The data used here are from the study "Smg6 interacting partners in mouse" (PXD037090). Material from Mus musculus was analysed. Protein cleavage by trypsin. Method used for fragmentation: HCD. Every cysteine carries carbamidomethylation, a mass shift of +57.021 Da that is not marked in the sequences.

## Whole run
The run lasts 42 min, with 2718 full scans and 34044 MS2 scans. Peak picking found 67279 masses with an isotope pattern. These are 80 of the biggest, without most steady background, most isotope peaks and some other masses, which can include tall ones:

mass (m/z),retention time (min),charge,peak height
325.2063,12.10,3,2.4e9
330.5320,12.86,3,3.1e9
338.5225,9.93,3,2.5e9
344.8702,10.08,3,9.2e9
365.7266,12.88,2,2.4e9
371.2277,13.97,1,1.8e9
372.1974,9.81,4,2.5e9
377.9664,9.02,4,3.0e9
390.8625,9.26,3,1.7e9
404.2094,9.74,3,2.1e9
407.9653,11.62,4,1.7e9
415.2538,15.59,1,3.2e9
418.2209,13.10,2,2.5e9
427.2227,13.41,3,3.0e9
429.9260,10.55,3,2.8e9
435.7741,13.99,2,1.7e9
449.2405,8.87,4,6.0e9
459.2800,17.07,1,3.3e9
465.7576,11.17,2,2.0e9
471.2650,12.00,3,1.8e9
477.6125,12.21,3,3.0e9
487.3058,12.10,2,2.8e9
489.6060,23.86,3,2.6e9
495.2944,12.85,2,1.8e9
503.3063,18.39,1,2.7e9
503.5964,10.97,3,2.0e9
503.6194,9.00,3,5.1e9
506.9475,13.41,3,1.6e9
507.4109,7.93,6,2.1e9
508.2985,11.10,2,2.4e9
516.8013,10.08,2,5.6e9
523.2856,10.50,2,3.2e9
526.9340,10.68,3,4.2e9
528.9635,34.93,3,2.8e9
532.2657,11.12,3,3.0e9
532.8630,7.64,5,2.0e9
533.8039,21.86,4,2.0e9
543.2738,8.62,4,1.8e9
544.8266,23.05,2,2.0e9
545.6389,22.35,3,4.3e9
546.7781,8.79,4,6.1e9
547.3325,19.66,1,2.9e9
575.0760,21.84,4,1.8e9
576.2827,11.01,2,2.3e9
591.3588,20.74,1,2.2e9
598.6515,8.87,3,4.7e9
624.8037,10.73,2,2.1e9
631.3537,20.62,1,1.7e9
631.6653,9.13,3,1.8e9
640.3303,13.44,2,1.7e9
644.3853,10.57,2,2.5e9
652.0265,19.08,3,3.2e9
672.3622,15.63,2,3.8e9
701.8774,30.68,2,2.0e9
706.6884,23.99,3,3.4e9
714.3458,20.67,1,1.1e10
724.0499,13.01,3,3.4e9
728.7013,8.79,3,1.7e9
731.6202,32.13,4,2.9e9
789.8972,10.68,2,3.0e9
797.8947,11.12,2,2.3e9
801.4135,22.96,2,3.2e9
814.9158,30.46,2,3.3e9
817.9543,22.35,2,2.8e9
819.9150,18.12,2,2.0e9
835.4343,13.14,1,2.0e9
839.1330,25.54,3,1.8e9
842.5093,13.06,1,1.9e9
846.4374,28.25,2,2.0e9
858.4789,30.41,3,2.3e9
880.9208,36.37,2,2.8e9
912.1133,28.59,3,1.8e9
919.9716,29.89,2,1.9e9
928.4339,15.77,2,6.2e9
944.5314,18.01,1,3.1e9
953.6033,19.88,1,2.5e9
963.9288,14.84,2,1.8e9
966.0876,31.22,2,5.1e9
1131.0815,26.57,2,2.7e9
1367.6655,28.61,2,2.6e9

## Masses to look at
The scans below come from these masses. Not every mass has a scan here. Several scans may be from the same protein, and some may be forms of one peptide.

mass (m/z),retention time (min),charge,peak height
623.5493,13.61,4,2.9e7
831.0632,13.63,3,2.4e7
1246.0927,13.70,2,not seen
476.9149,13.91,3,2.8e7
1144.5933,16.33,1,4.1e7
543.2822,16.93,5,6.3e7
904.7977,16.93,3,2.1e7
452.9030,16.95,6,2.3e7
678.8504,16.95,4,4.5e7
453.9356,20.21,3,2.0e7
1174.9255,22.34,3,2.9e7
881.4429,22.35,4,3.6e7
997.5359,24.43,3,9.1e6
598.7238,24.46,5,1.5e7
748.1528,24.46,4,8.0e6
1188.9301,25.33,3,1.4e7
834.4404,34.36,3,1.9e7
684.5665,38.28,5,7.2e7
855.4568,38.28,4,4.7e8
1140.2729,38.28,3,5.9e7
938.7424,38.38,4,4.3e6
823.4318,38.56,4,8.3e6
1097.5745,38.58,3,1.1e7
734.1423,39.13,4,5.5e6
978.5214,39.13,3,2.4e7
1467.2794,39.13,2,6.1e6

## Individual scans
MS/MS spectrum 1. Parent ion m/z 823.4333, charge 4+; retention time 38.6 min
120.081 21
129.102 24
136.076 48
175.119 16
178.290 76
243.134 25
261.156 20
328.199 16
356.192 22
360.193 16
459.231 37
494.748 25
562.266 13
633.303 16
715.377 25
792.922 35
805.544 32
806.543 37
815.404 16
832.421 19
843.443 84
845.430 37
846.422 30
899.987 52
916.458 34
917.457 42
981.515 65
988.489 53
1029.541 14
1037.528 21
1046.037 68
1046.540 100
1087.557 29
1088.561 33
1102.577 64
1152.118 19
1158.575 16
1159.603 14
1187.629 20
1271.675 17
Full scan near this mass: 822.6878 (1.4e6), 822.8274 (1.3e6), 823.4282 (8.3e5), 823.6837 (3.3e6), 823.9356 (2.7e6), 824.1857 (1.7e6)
Likeliest peptide: VGAGAPVYMAAVLEYLTAEILELAGNAARDNK
Probability: 99%
Protein: Histone H2A type 2-A (Hist2h2aa1, Q6GSS7) (or a close relative)
Interpreted peaks:
* 1046.540 = y19(2+) iso1
* 843.443 = y16(2+)
* 1046.037 = y19(2+)
* 981.515 = y18(2+)
* 1102.577 = y20(2+)
* 988.489 = b11
* 899.987 = y17(2+)
* 136.076 = imm. Y
* 917.457 = b10
* 845.430 = y8
* 792.922 = y15(2+)
* 916.458 = y9
* 1088.561 = b12 iso1
* 846.422 = b9
* 1087.557 = b12
* 243.134 = LE internal
* 715.377 = b8
* 129.102 = a2
* 356.192 = b5
* 1037.528 = y19-NH3(2+)
* 1187.629 = y22(2+)
* 261.156 = y2
* 1152.118 = y21(2+)
* 1271.675 = y12
* 360.193 = PVY internal
* 328.199 = a5
* 633.303 = PVYMAA internal
* 1158.575 = y11
* 1029.541 = y10
* 562.266 = PVYMA internal

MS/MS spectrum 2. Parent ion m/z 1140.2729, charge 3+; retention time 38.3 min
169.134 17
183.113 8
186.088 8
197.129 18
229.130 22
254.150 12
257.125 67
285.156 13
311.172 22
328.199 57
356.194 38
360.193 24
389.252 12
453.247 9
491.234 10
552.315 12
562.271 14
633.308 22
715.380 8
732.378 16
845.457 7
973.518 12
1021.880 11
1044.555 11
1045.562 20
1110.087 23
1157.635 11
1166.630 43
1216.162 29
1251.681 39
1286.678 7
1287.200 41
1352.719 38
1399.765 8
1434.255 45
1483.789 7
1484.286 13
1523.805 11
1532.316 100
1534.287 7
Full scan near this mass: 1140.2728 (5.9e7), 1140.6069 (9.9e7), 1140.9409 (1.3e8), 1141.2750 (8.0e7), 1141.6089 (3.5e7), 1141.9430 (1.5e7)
Compared with scan 1, this peptide measures about 128.09 Da heavier. Shared peaks include scan 1's b5 and b8. Shifted by that mass: scan 1's y2 to 389.252 (y3 here), y8 to 973.518 (y9 here), y9 to 1044.555 (y10 here), y10 to 1157.635 (y11 here), y11 to 1286.678 (y12 here).
Likeliest peptide: VGAGAPVYMAAVLEYLTAEILELAGNAARDNKK
Probability: 99%
Protein: Histone H2A type 2-A (Hist2h2aa1, Q6GSS7) (or a close relative)
Interpreted peaks:
* 1532.316 = y28(2+)
* 257.125 = NAA internal
* 328.199 = a5
* 1434.255 = y26(2+)
* 1166.630 = y21(2+)
* 1287.200 = y24(2+)
* 1251.681 = y23(2+)
* 356.194 = b5
* 1352.719 = y25(2+)
* 1216.162 = y22(2+)
* 360.193 = PVY internal
* 1110.087 = y20(2+)
* 633.308 = PVYMAA internal
* 1045.562 = y19(2+)
* 197.129 = PV internal
* 169.134 = PV-CO internal
* 562.271 = PVYMA internal
* 1484.286 = y27(2+) iso1
* 285.156 = b4
* 552.315 = b7
* 973.518 = y9
* 389.252 = y3
* 1523.805 = y28-NH3(2+)
* 1157.635 = y11
* 1044.555 = y10
* 491.234 = PVYM internal
* 453.247 = b6
* 715.380 = b8
* 186.088 = NA internal
* 1399.765 = y13
* 1286.678 = y12
* 1483.789 = y27(2+)

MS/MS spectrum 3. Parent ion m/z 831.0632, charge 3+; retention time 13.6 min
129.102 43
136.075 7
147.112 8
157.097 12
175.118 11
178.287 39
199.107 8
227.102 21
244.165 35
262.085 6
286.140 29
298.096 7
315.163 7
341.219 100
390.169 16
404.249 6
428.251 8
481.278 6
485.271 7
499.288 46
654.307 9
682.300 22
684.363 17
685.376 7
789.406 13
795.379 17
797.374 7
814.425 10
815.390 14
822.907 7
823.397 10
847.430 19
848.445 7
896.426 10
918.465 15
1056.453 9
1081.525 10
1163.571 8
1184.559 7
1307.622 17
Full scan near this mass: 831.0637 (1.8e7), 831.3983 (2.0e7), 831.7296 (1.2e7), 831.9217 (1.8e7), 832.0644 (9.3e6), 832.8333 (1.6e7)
Likeliest peptide: VGEVCHITCKPEYAYGAAGSPPK
Probability: 99%
Protein: Peptidyl-prolyl cis-trans isomerase FKBP4 (Fkbp4, P30416)
Interpreted peaks:
* 341.219 = y3
* 129.102 = a2
* 244.165 = y2
* 286.140 = b3
* 682.300 = b6
* 227.102 = PE internal
* 847.430 = y9
* 795.379 = b7
* 1307.622 = y13
* 684.363 = y8
* 918.465 = y10
* 157.097 = b2
* 1081.525 = y11
* 896.426 = b8
* 654.307 = y13(2+)
* 1056.453 = b9
* 147.112 = y1
* 199.107 = PE-CO internal
* 428.251 = y4
* 1184.559 = b10
* 298.096 = CH internal
* 136.075 = imm. Y
* 485.271 = y5
* 262.085 = TC internal

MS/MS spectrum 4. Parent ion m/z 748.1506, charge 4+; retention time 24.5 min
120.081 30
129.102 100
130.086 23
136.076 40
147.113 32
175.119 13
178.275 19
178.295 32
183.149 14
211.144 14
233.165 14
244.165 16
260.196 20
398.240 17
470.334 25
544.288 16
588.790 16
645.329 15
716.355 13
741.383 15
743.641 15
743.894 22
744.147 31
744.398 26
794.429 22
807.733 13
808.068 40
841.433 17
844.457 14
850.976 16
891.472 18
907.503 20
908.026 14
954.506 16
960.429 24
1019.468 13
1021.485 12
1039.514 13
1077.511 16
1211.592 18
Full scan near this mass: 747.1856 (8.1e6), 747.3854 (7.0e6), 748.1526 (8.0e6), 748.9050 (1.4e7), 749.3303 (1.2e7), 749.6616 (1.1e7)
Likeliest peptide: KTELEDHSVHLLFSANRWEQVPLIK
Probability: 90%
Protein: Thymidylate kinase (Dtymk, P97930)
Interpreted peaks:
* 129.102 = y1-H2O
* 147.113 = y1
* 744.147 = p-NH3(4+) iso1
* 120.081 = imm. F
* 744.398 = p-NH3(4+) iso2
* 470.334 = y4
* 130.086 = y1-NH3
* 743.894 = p-NH3(4+)
* 794.429 = y13(2+)
* 907.503 = y15(2+)
* 260.196 = y2
* 850.976 = y14(2+)
* 954.506 = y24(3+)
* 588.790 = b10(2+)
* 645.329 = b11(2+)
* 743.641 = p-H2O(4+)
* 1039.514 = b9
* 716.355 = b6
* 807.733 = b20(3+)
* 1021.485 = b9-H2O

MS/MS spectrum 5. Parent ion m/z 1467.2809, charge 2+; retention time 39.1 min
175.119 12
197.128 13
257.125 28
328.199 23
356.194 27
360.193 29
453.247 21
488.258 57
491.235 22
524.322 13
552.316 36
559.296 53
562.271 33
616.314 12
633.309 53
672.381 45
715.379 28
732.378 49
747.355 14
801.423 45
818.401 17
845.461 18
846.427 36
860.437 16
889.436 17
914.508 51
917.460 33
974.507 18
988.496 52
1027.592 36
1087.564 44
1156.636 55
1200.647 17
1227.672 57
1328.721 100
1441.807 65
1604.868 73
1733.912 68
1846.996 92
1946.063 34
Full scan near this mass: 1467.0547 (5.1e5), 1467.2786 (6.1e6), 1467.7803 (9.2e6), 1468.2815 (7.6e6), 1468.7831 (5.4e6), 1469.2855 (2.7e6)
Against scan 1, the neutral mass is about 357.16 Da lighter. Recurring here: that scan's b5, b8, b9, b10, b11 and b12. Moved by the same mass: that scan's y9 to 559.296 (y6 here), y10 to 672.381 (y7 here), y11 to 801.423 (y8 here), y12 to 914.508 (y9 here).
Likeliest peptide: VGAGAPVYMAAVLEYLTAEILELAGNAAR
Probability: 99%
Protein: Histone H2A type 2-A (Hist2h2aa1, Q6GSS7) (or a close relative)
Interpreted peaks:
* 1328.721 = y13
* 1846.996 = y17
* 1604.868 = y15
* 1733.912 = y16
* 1441.807 = y14
* 488.258 = y5
* 1227.672 = y12
* 1156.636 = y11
* 559.296 = y6
* 633.309 = PVYMAA internal
* 988.496 = b11
* 914.508 = y9
* 672.381 = y7
* 801.423 = y8
* 1087.564 = b12
* 552.316 = b7
* 1027.592 = y10
* 846.427 = b9
* 1946.063 = y18
* 917.460 = b10
* 562.271 = PVYMA internal
* 360.193 = PVY internal
* 715.379 = b8
* 257.125 = NAA internal
* 356.194 = b5
* 328.199 = a5
* 491.235 = PVYM internal
* 453.247 = b6
* 1200.647 = b13
* 524.322 = a7
* 197.128 = PV internal
* 175.119 = y1

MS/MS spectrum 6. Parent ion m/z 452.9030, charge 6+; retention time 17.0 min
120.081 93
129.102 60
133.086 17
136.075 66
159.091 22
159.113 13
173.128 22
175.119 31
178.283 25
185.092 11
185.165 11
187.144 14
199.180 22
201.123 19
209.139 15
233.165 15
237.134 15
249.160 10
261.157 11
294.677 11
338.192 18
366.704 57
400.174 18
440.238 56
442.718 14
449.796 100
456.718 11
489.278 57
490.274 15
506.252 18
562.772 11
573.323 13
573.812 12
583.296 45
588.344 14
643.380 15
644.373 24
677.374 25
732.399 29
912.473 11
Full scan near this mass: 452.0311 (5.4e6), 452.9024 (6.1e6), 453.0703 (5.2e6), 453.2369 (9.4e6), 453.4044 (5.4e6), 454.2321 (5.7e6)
Likeliest peptide: MEKGEHSIVYLKPSYAFGSVGKER
Probability: 90%
Protein: Peptidyl-prolyl cis-trans isomerase FKBP4 (Fkbp4, P30416)
Interpreted peaks:
* 120.081 = imm. F
* 136.075 = imm. Y
* 489.278 = y4
* 366.704 = y7(2+)
* 440.238 = y8(2+)
* 175.119 = y1
* 732.399 = y7
* 173.128 = SI-CO internal
* 201.123 = SI internal
* 400.174 = b7(2+)
* 506.252 = b9(2+)
* 338.192 = y6(2+)
* 588.344 = y5
* 456.718 = b8(2+)
* 294.677 = y5(2+)
* 185.092 = PS internal

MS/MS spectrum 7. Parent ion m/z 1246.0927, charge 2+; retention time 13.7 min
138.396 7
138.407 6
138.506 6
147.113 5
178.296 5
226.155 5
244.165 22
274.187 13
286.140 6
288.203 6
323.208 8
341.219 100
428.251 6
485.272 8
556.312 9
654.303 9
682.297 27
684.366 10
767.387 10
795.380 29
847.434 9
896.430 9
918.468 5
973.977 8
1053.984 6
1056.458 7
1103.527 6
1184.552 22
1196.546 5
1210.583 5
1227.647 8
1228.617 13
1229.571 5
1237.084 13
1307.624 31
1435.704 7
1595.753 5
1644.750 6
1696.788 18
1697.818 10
The same neutral mass as scan 3, in a different charge state and at about the same time. The peaks in common include that scan's y2, y3, y4, y5, y8, y9, y10 and y13.
Likeliest peptide: VGEVCHITCKPEYAYGAAGSPPK
Probability: 99%
Protein: Peptidyl-prolyl cis-trans isomerase FKBP4 (Fkbp4, P30416)
Interpreted peaks:
* 341.219 = y3
* 1307.624 = y13
* 795.380 = b7
* 682.297 = b6
* 1184.552 = b10
* 244.165 = y2
* 1696.788 = y16
* 1237.084 = p-H2O(2+)
* 767.387 = a7
* 684.366 = y8
* 896.430 = b8
* 654.303 = a6
* 556.312 = y6
* 847.434 = y9
* 485.272 = y5
* 973.977 = y18(2+)
* 323.208 = y3-H2O
* 1056.458 = b9
* 1435.704 = y14
* 286.140 = b3
* 1103.527 = y20(2+)
* 428.251 = y4
* 1053.984 = y19(2+)
* 1644.750 = b14
* 1595.753 = y15
* 1210.583 = y12
* 918.468 = y10
* 147.113 = y1
* 1196.546 = y22(2+)
* 226.155 = y2-H2O

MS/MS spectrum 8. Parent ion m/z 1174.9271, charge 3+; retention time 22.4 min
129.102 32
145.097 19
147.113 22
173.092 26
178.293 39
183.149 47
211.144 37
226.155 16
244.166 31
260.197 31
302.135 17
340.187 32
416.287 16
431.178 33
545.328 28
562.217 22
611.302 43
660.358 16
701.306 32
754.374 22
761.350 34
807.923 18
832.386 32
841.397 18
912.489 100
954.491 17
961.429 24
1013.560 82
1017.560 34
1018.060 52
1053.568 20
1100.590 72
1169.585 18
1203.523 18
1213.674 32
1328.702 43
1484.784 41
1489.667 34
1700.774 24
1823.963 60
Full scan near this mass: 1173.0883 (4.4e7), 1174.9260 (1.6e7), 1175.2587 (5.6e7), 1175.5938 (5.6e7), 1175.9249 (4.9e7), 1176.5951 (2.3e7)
Likeliest peptide: TAEEMKAAENGAQSAPLPLEGVDISPKQDEGVLK
Probability: 99%
Protein: Peptidyl-prolyl cis-trans isomerase FKBP4 (Fkbp4, P30416)
Interpreted peaks:
* 912.489 = y17(2+)
* 1013.560 = y9
* 1100.590 = y10
* 1823.963 = y17
* 1018.060 = y19(2+) iso1
* 183.149 = PL-CO internal
* 611.302 = PLEGVD internal
* 1328.702 = y12
* 1484.784 = y14
* 211.144 = PL internal
* 1017.560 = y19(2+)
* 1489.667 = b15
* 761.350 = b7
* 431.178 = b4
* 340.187 = PLE internal
* 701.306 = b14-NH3(2+)
* 1213.674 = y11
* 129.102 = y1-H2O
* 832.386 = b8
* 260.197 = y2
* 545.328 = y5
* 173.092 = b2
* 961.429 = b9
* 562.217 = b5
* 147.113 = y1
* 145.097 = a2
* 1203.523 = b12
* 841.397 = b17-H2O(2+)
* 302.135 = b3
* 416.287 = y4
* 660.358 = y6
* 226.155 = PK internal

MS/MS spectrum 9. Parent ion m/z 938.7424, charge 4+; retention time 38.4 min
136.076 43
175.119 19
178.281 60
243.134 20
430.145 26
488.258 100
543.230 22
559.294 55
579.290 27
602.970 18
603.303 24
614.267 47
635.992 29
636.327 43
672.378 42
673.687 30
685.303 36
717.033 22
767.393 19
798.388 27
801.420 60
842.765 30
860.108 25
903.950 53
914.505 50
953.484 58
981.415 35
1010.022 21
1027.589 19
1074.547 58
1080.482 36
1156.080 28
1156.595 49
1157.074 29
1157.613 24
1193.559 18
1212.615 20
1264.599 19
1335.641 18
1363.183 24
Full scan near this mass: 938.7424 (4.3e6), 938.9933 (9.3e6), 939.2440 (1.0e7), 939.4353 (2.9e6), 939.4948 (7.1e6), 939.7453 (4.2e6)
Relative to scan 5, this peptide measures about 818.39 Da heavier. Recurring here: scan 5's y1, y5, y6, y7, y8, y9 and y10.
Likeliest peptide: KGNYAERVGAGAPVYMAAVLEYLTAEILELAGNAAR
Probability: 90%
Protein: Histone H2A type 2-A (Hist2h2aa1, Q6GSS7) (or a close relative)
Interpreted peaks:
* 488.258 = y5
* 801.420 = y8
* 953.484 = b19(2+)
* 1074.547 = b21(2+)
* 559.294 = y6
* 903.950 = b18(2+)
* 914.505 = y9
* 136.076 = imm. Y
* 636.327 = b13(2+)
* 672.378 = y7
* 673.687 = b20(3+)
* 635.992 = b19(3+)
* 1156.080 = b22(2+)
* 579.290 = b17(3+)
* 603.303 = b18(3+) iso1
* 1363.183 = b26(2+)
* 1010.022 = b20(2+)
* 1212.615 = b23(2+)
* 243.134 = LE internal
* 767.393 = b15(2+)
* 1027.589 = y10
* 175.119 = y1
* 602.970 = b18(3+)

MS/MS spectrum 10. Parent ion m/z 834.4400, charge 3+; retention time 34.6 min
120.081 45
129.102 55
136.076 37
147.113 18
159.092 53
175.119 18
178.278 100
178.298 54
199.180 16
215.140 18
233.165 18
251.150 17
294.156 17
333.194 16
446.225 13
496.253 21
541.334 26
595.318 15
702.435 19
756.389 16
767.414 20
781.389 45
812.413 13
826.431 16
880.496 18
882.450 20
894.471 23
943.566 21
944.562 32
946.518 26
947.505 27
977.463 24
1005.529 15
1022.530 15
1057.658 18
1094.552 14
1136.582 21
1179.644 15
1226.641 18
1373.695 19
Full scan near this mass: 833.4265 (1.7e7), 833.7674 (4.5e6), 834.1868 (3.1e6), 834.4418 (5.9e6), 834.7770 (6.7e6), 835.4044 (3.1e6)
Likeliest peptide: AVKLEPELVEAWNQLGEVYWK
Probability: 99%
Protein: Tetratricopeptide repeat protein 5 (Ttc5, Q99LG4)
Interpreted peaks:
* 129.102 = y1-H2O
* 159.092 = imm. W
* 781.389 = y6
* 136.076 = imm. Y
* 541.334 = b5
* 894.471 = y7
* 496.253 = y3
* 1136.582 = y9
* 147.113 = y1
* 333.194 = y2
* 1022.530 = y8
* 1179.644 = b11
* 595.318 = y4

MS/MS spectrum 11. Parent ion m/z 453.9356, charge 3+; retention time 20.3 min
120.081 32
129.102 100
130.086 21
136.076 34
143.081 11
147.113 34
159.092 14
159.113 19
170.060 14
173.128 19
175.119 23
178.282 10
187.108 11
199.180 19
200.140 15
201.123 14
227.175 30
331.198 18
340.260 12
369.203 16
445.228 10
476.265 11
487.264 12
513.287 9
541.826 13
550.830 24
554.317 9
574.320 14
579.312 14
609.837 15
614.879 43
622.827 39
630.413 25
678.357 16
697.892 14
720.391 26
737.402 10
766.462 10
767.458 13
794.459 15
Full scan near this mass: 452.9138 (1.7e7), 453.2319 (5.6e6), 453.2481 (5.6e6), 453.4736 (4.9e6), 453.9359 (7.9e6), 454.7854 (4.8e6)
Likeliest peptide: MKEDLIKELIK
Probability: 90%
Protein: Kinesin-like protein KIF27 (Kif27, Q7M6Z4)
Interpreted peaks:
* 129.102 = y1-H2O
* 614.879 = y10(2+)
* 147.113 = y1
* 630.413 = y5
* 550.830 = y9(2+)
* 130.086 = y1-NH3
* 541.826 = y9-H2O(2+)

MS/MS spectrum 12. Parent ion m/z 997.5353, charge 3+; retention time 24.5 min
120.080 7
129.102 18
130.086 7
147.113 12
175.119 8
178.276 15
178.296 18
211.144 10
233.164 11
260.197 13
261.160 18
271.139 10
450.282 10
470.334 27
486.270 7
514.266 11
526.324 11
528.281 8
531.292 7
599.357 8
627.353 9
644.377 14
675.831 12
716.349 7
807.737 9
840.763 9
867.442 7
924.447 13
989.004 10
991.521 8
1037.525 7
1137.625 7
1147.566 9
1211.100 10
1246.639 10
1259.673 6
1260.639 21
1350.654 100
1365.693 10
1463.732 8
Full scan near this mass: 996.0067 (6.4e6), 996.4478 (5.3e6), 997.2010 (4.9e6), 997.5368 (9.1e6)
Likeliest peptide: KTELEDHSVHLLFSANRWEQVPLIK picked at isotope +1
Probability: 90%
Protein: Thymidylate kinase (Dtymk, P97930)
Interpreted peaks:
* 470.334 = y4
* 1260.639 = b21(2+)
* 129.102 = y1-H2O
* 260.197 = y2
* 147.113 = y1
* 1211.100 = b20(2+)
* 1365.693 = b23(2+)
* 991.521 = p-NH3(3+)
* 716.349 = b6
* 120.080 = imm. F
* 1137.625 = y19(2+)
* 130.086 = y1-NH3
* 1259.673 = y21(2+)

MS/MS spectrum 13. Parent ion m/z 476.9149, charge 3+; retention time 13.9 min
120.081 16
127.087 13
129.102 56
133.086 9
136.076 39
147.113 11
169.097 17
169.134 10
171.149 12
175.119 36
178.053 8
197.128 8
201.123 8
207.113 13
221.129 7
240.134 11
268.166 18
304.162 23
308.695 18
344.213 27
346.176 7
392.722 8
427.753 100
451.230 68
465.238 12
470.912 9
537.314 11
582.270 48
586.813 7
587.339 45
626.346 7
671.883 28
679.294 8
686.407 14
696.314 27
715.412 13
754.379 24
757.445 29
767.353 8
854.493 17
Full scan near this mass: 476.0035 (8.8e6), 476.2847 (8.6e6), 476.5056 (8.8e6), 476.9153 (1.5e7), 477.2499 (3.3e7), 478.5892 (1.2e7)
Likeliest peptide: EKKLYANMFER
Probability: 99%
Protein: Peptidyl-prolyl cis-trans isomerase FKBP4 (Fkbp4, P30416)
Interpreted peaks:
* 451.230 = y3
* 582.270 = y4
* 136.076 = imm. Y
* 175.119 = y1
* 696.314 = y5
* 304.162 = y2
* 120.081 = imm. F
* 715.412 = b6-H2O
* 240.134 = b2-H2O
* 470.912 = p-H2O(3+)
* 679.294 = y5-NH3
* 767.353 = y6
Apparently also in the isolation window: VPAVPETLK, charge 2, m/z 477.29; its peaks: y1 147.113, b2 197.128, b3 268.166, y5 587.339, y6 686.407, y7 757.445

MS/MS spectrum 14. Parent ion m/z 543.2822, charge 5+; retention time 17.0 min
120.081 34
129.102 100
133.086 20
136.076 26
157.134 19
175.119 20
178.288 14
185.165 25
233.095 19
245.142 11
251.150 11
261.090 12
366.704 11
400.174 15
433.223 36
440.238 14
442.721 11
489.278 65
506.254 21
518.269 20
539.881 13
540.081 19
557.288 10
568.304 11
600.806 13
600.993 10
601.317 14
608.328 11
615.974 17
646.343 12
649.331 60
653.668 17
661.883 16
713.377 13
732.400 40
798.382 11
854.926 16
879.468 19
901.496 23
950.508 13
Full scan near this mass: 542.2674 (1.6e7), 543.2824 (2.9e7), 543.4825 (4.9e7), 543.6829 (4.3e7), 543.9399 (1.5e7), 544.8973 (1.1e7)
The same neutral mass as scan 6, in a different charge state and at about the same time. Recurring here: that scan's b7(2+), b9(2+), y1, y4, y7, y7(2+) and y8(2+).
Likeliest peptide: MEKGEHSIVYLKPSYAFGSVGKER
Probability: 99%
Protein: Peptidyl-prolyl cis-trans isomerase FKBP4 (Fkbp4, P30416)
Interpreted peaks:
* 489.278 = y4
* 649.331 = y12(2+)
* 732.400 = y7
* 433.223 = y12(3+)
* 120.081 = imm. F
* 136.076 = imm. Y
* 506.254 = b9(2+)
* 175.119 = y1
* 540.081 = p-NH3(5+) iso1
* 233.095 = a2
* 879.468 = y8
* 400.174 = b7(2+)
* 440.238 = y8(2+)
* 539.881 = p-NH3(5+)
* 600.806 = y11(2+)
* 950.508 = y9
* 713.377 = y13(2+)
* 261.090 = b2
* 245.142 = y4(2+)
* 366.704 = y7(2+)
* 600.993 = y16(3+)
* 557.288 = y10(2+)

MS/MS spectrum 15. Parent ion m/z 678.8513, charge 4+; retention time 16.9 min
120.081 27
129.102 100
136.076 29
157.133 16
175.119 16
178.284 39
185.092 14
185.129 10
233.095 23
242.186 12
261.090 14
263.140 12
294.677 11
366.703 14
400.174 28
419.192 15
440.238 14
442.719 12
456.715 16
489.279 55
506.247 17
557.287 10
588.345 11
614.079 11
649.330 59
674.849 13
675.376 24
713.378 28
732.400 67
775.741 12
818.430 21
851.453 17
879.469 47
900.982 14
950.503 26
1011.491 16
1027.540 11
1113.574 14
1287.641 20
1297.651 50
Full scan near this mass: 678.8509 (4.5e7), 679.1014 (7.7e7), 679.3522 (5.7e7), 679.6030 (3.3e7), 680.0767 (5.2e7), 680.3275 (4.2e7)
Same neutral mass as scan 14, in a different charge state and at about the same time. The peaks in common include that scan's y7, y7(2+), y8, y8(2+), y9, y10(2+), y12(2+) and y13(2+).
Likeliest peptide: MEKGEHSIVYLKPSYAFGSVGKER
Probability: 99%
Protein: Peptidyl-prolyl cis-trans isomerase FKBP4 (Fkbp4, P30416)
Interpreted peaks:
* 732.400 = y7
* 649.330 = y12(2+)
* 489.279 = y4
* 1297.651 = y12
* 879.469 = y8
* 136.076 = imm. Y
* 400.174 = b7(2+)
* 713.378 = y13(2+)
* 120.081 = imm. F
* 950.503 = y9
* 675.376 = y6
* 233.095 = a2
* 1287.641 = b11
* 506.247 = b9(2+)
* 851.453 = y15(2+)
* 175.119 = y1
* 1011.491 = b9
* 456.715 = b8(2+)
* 419.192 = PSYA internal
* 440.238 = y8(2+)
* 1113.574 = y10
* 185.092 = PS internal
* 900.982 = y16(2+)
* 366.703 = y7(2+)
* 261.090 = b2
* 242.186 = LK internal
* 263.140 = VY internal
* 294.677 = y5(2+)
* 588.345 = y5
* 557.287 = y10(2+)

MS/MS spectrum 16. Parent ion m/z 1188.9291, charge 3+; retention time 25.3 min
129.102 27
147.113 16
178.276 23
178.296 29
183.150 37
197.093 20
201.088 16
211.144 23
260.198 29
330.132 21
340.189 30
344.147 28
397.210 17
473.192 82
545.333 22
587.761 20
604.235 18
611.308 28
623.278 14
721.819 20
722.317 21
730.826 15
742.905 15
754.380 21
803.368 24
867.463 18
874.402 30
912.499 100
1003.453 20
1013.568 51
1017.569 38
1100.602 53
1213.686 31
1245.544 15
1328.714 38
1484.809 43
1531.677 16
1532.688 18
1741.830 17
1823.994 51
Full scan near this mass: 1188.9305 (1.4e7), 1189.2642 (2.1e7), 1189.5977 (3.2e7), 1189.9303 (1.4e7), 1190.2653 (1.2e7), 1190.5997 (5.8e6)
Against scan 8, the neutral mass is about 42.01 Da heavier. Recurring here: that scan's y9, y10, y11, y12, y14, y17, y17(2+) and y19(2+). Shifted by that mass: scan 8's b3 to 344.147, b4 to 473.192, b5 to 604.235, b7 to 803.368, b8 to 874.402.
Likeliest peptide: [Acetyl]-TAEEMKAAENGAQSAPLPLEGVDISPKQDEGVLK
Probability: 99%
Protein: Peptidyl-prolyl cis-trans isomerase FKBP4 (Fkbp4, P30416)
Interpreted peaks:
* 912.499 = y17(2+)
* 473.192 = b4
* 1100.602 = y10
* 1823.994 = y17
* 1013.568 = y9
* 1484.809 = y14
* 1017.569 = y19(2+)
* 1328.714 = y12
* 183.150 = PL-CO internal
* 1213.686 = y11
* 874.402 = b8
* 340.189 = PLE internal
* 260.198 = y2
* 611.308 = PLEGVD internal
* 344.147 = b3
* 129.102 = y1-H2O
* 803.368 = b7
* 211.144 = PL internal
* 545.333 = y5
* 722.317 = b14-NH3(2+)
* 330.132 = AEE internal
* 1003.453 = b9
* 197.093 = b2-H2O
* 587.761 = b11(2+)
* 721.819 = b14-H2O(2+)
* 604.235 = b5
* 1532.688 = b15 iso1
* 1741.830 = b17
* 397.210 = PLEG internal
* 201.088 = AE internal
* 147.113 = y1
* 1531.677 = b15
* 742.905 = y14(2+)
* 730.826 = b14(2+)
* 1245.544 = b12
* 623.278 = b12(2+)

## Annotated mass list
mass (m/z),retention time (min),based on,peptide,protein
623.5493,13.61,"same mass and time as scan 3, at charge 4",VGEVCHITCKPEYAYGAAGSPPK,Fkbp4
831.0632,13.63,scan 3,VGEVCHITCKPEYAYGAAGSPPK,Fkbp4
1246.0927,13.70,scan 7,VGEVCHITCKPEYAYGAAGSPPK,Fkbp4
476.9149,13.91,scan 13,EKKLYANMFER,Fkbp4
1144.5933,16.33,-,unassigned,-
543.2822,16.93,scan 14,MEKGEHSIVYLKPSYAFGSVGKER,Fkbp4
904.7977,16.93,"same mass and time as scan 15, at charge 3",MEKGEHSIVYLKPSYAFGSVGKER,Fkbp4
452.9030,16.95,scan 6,MEKGEHSIVYLKPSYAFGSVGKER,Fkbp4
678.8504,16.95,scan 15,MEKGEHSIVYLKPSYAFGSVGKER,Fkbp4
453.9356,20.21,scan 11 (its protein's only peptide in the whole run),MKEDLIKELIK,Kif27 (rests on one peptide)
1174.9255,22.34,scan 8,TAEEMKAAENGAQSAPLPLEGVDISPKQDEGVLK,Fkbp4
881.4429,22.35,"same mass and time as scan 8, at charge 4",TAEEMKAAENGAQSAPLPLEGVDISPKQDEGVLK,Fkbp4
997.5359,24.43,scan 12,KTELEDHSVHLLFSANRWEQVPLIK picked at isotope +1,Dtymk
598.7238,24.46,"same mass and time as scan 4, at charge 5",KTELEDHSVHLLFSANRWEQVPLIK,Dtymk
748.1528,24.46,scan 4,KTELEDHSVHLLFSANRWEQVPLIK,Dtymk
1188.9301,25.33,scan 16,[Acetyl]-TAEEMKAAENGAQSAPLPLEGVDISPKQDEGVLK,Fkbp4
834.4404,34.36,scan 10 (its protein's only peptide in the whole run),AVKLEPELVEAWNQLGEVYWK,Ttc5 (rests on one peptide)
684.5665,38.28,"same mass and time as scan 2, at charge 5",VGAGAPVYMAAVLEYLTAEILELAGNAARDNKK,Hist2h2aa1 (or a close relative)
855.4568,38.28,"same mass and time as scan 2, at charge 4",VGAGAPVYMAAVLEYLTAEILELAGNAARDNKK,Hist2h2aa1 (or a close relative)
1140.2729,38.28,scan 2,VGAGAPVYMAAVLEYLTAEILELAGNAARDNKK,Hist2h2aa1 (or a close relative)
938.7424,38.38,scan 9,KGNYAERVGAGAPVYMAAVLEYLTAEILELAGNAAR,Hist2h2aa1 (or a close relative)
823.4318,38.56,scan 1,VGAGAPVYMAAVLEYLTAEILELAGNAARDNK,Hist2h2aa1 (or a close relative)
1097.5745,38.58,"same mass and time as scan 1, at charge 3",VGAGAPVYMAAVLEYLTAEILELAGNAARDNK,Hist2h2aa1 (or a close relative)
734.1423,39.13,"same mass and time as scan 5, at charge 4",VGAGAPVYMAAVLEYLTAEILELAGNAAR,Hist2h2aa1 (or a close relative)
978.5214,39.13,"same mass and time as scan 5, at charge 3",VGAGAPVYMAAVLEYLTAEILELAGNAAR,Hist2h2aa1 (or a close relative)
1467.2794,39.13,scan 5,VGAGAPVYMAAVLEYLTAEILELAGNAAR,Hist2h2aa1 (or a close relative)

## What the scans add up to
- Scans 1, 2, 5 and 9: 4 peptides of Histone H2A type 2-A (Hist2h2aa1, Q6GSS7). These scans cover residues 37-76 of its 130 residues. Each could also come from a close relative.
- Scans 3, 6, 7, 8, 13, 14, 15 and 16: 4 peptides of Peptidyl-prolyl cis-trans isomerase FKBP4 (Fkbp4, P30416). These scans cover residues 2-35, 99-121, 211-234 and 407-417 of its 458 residues.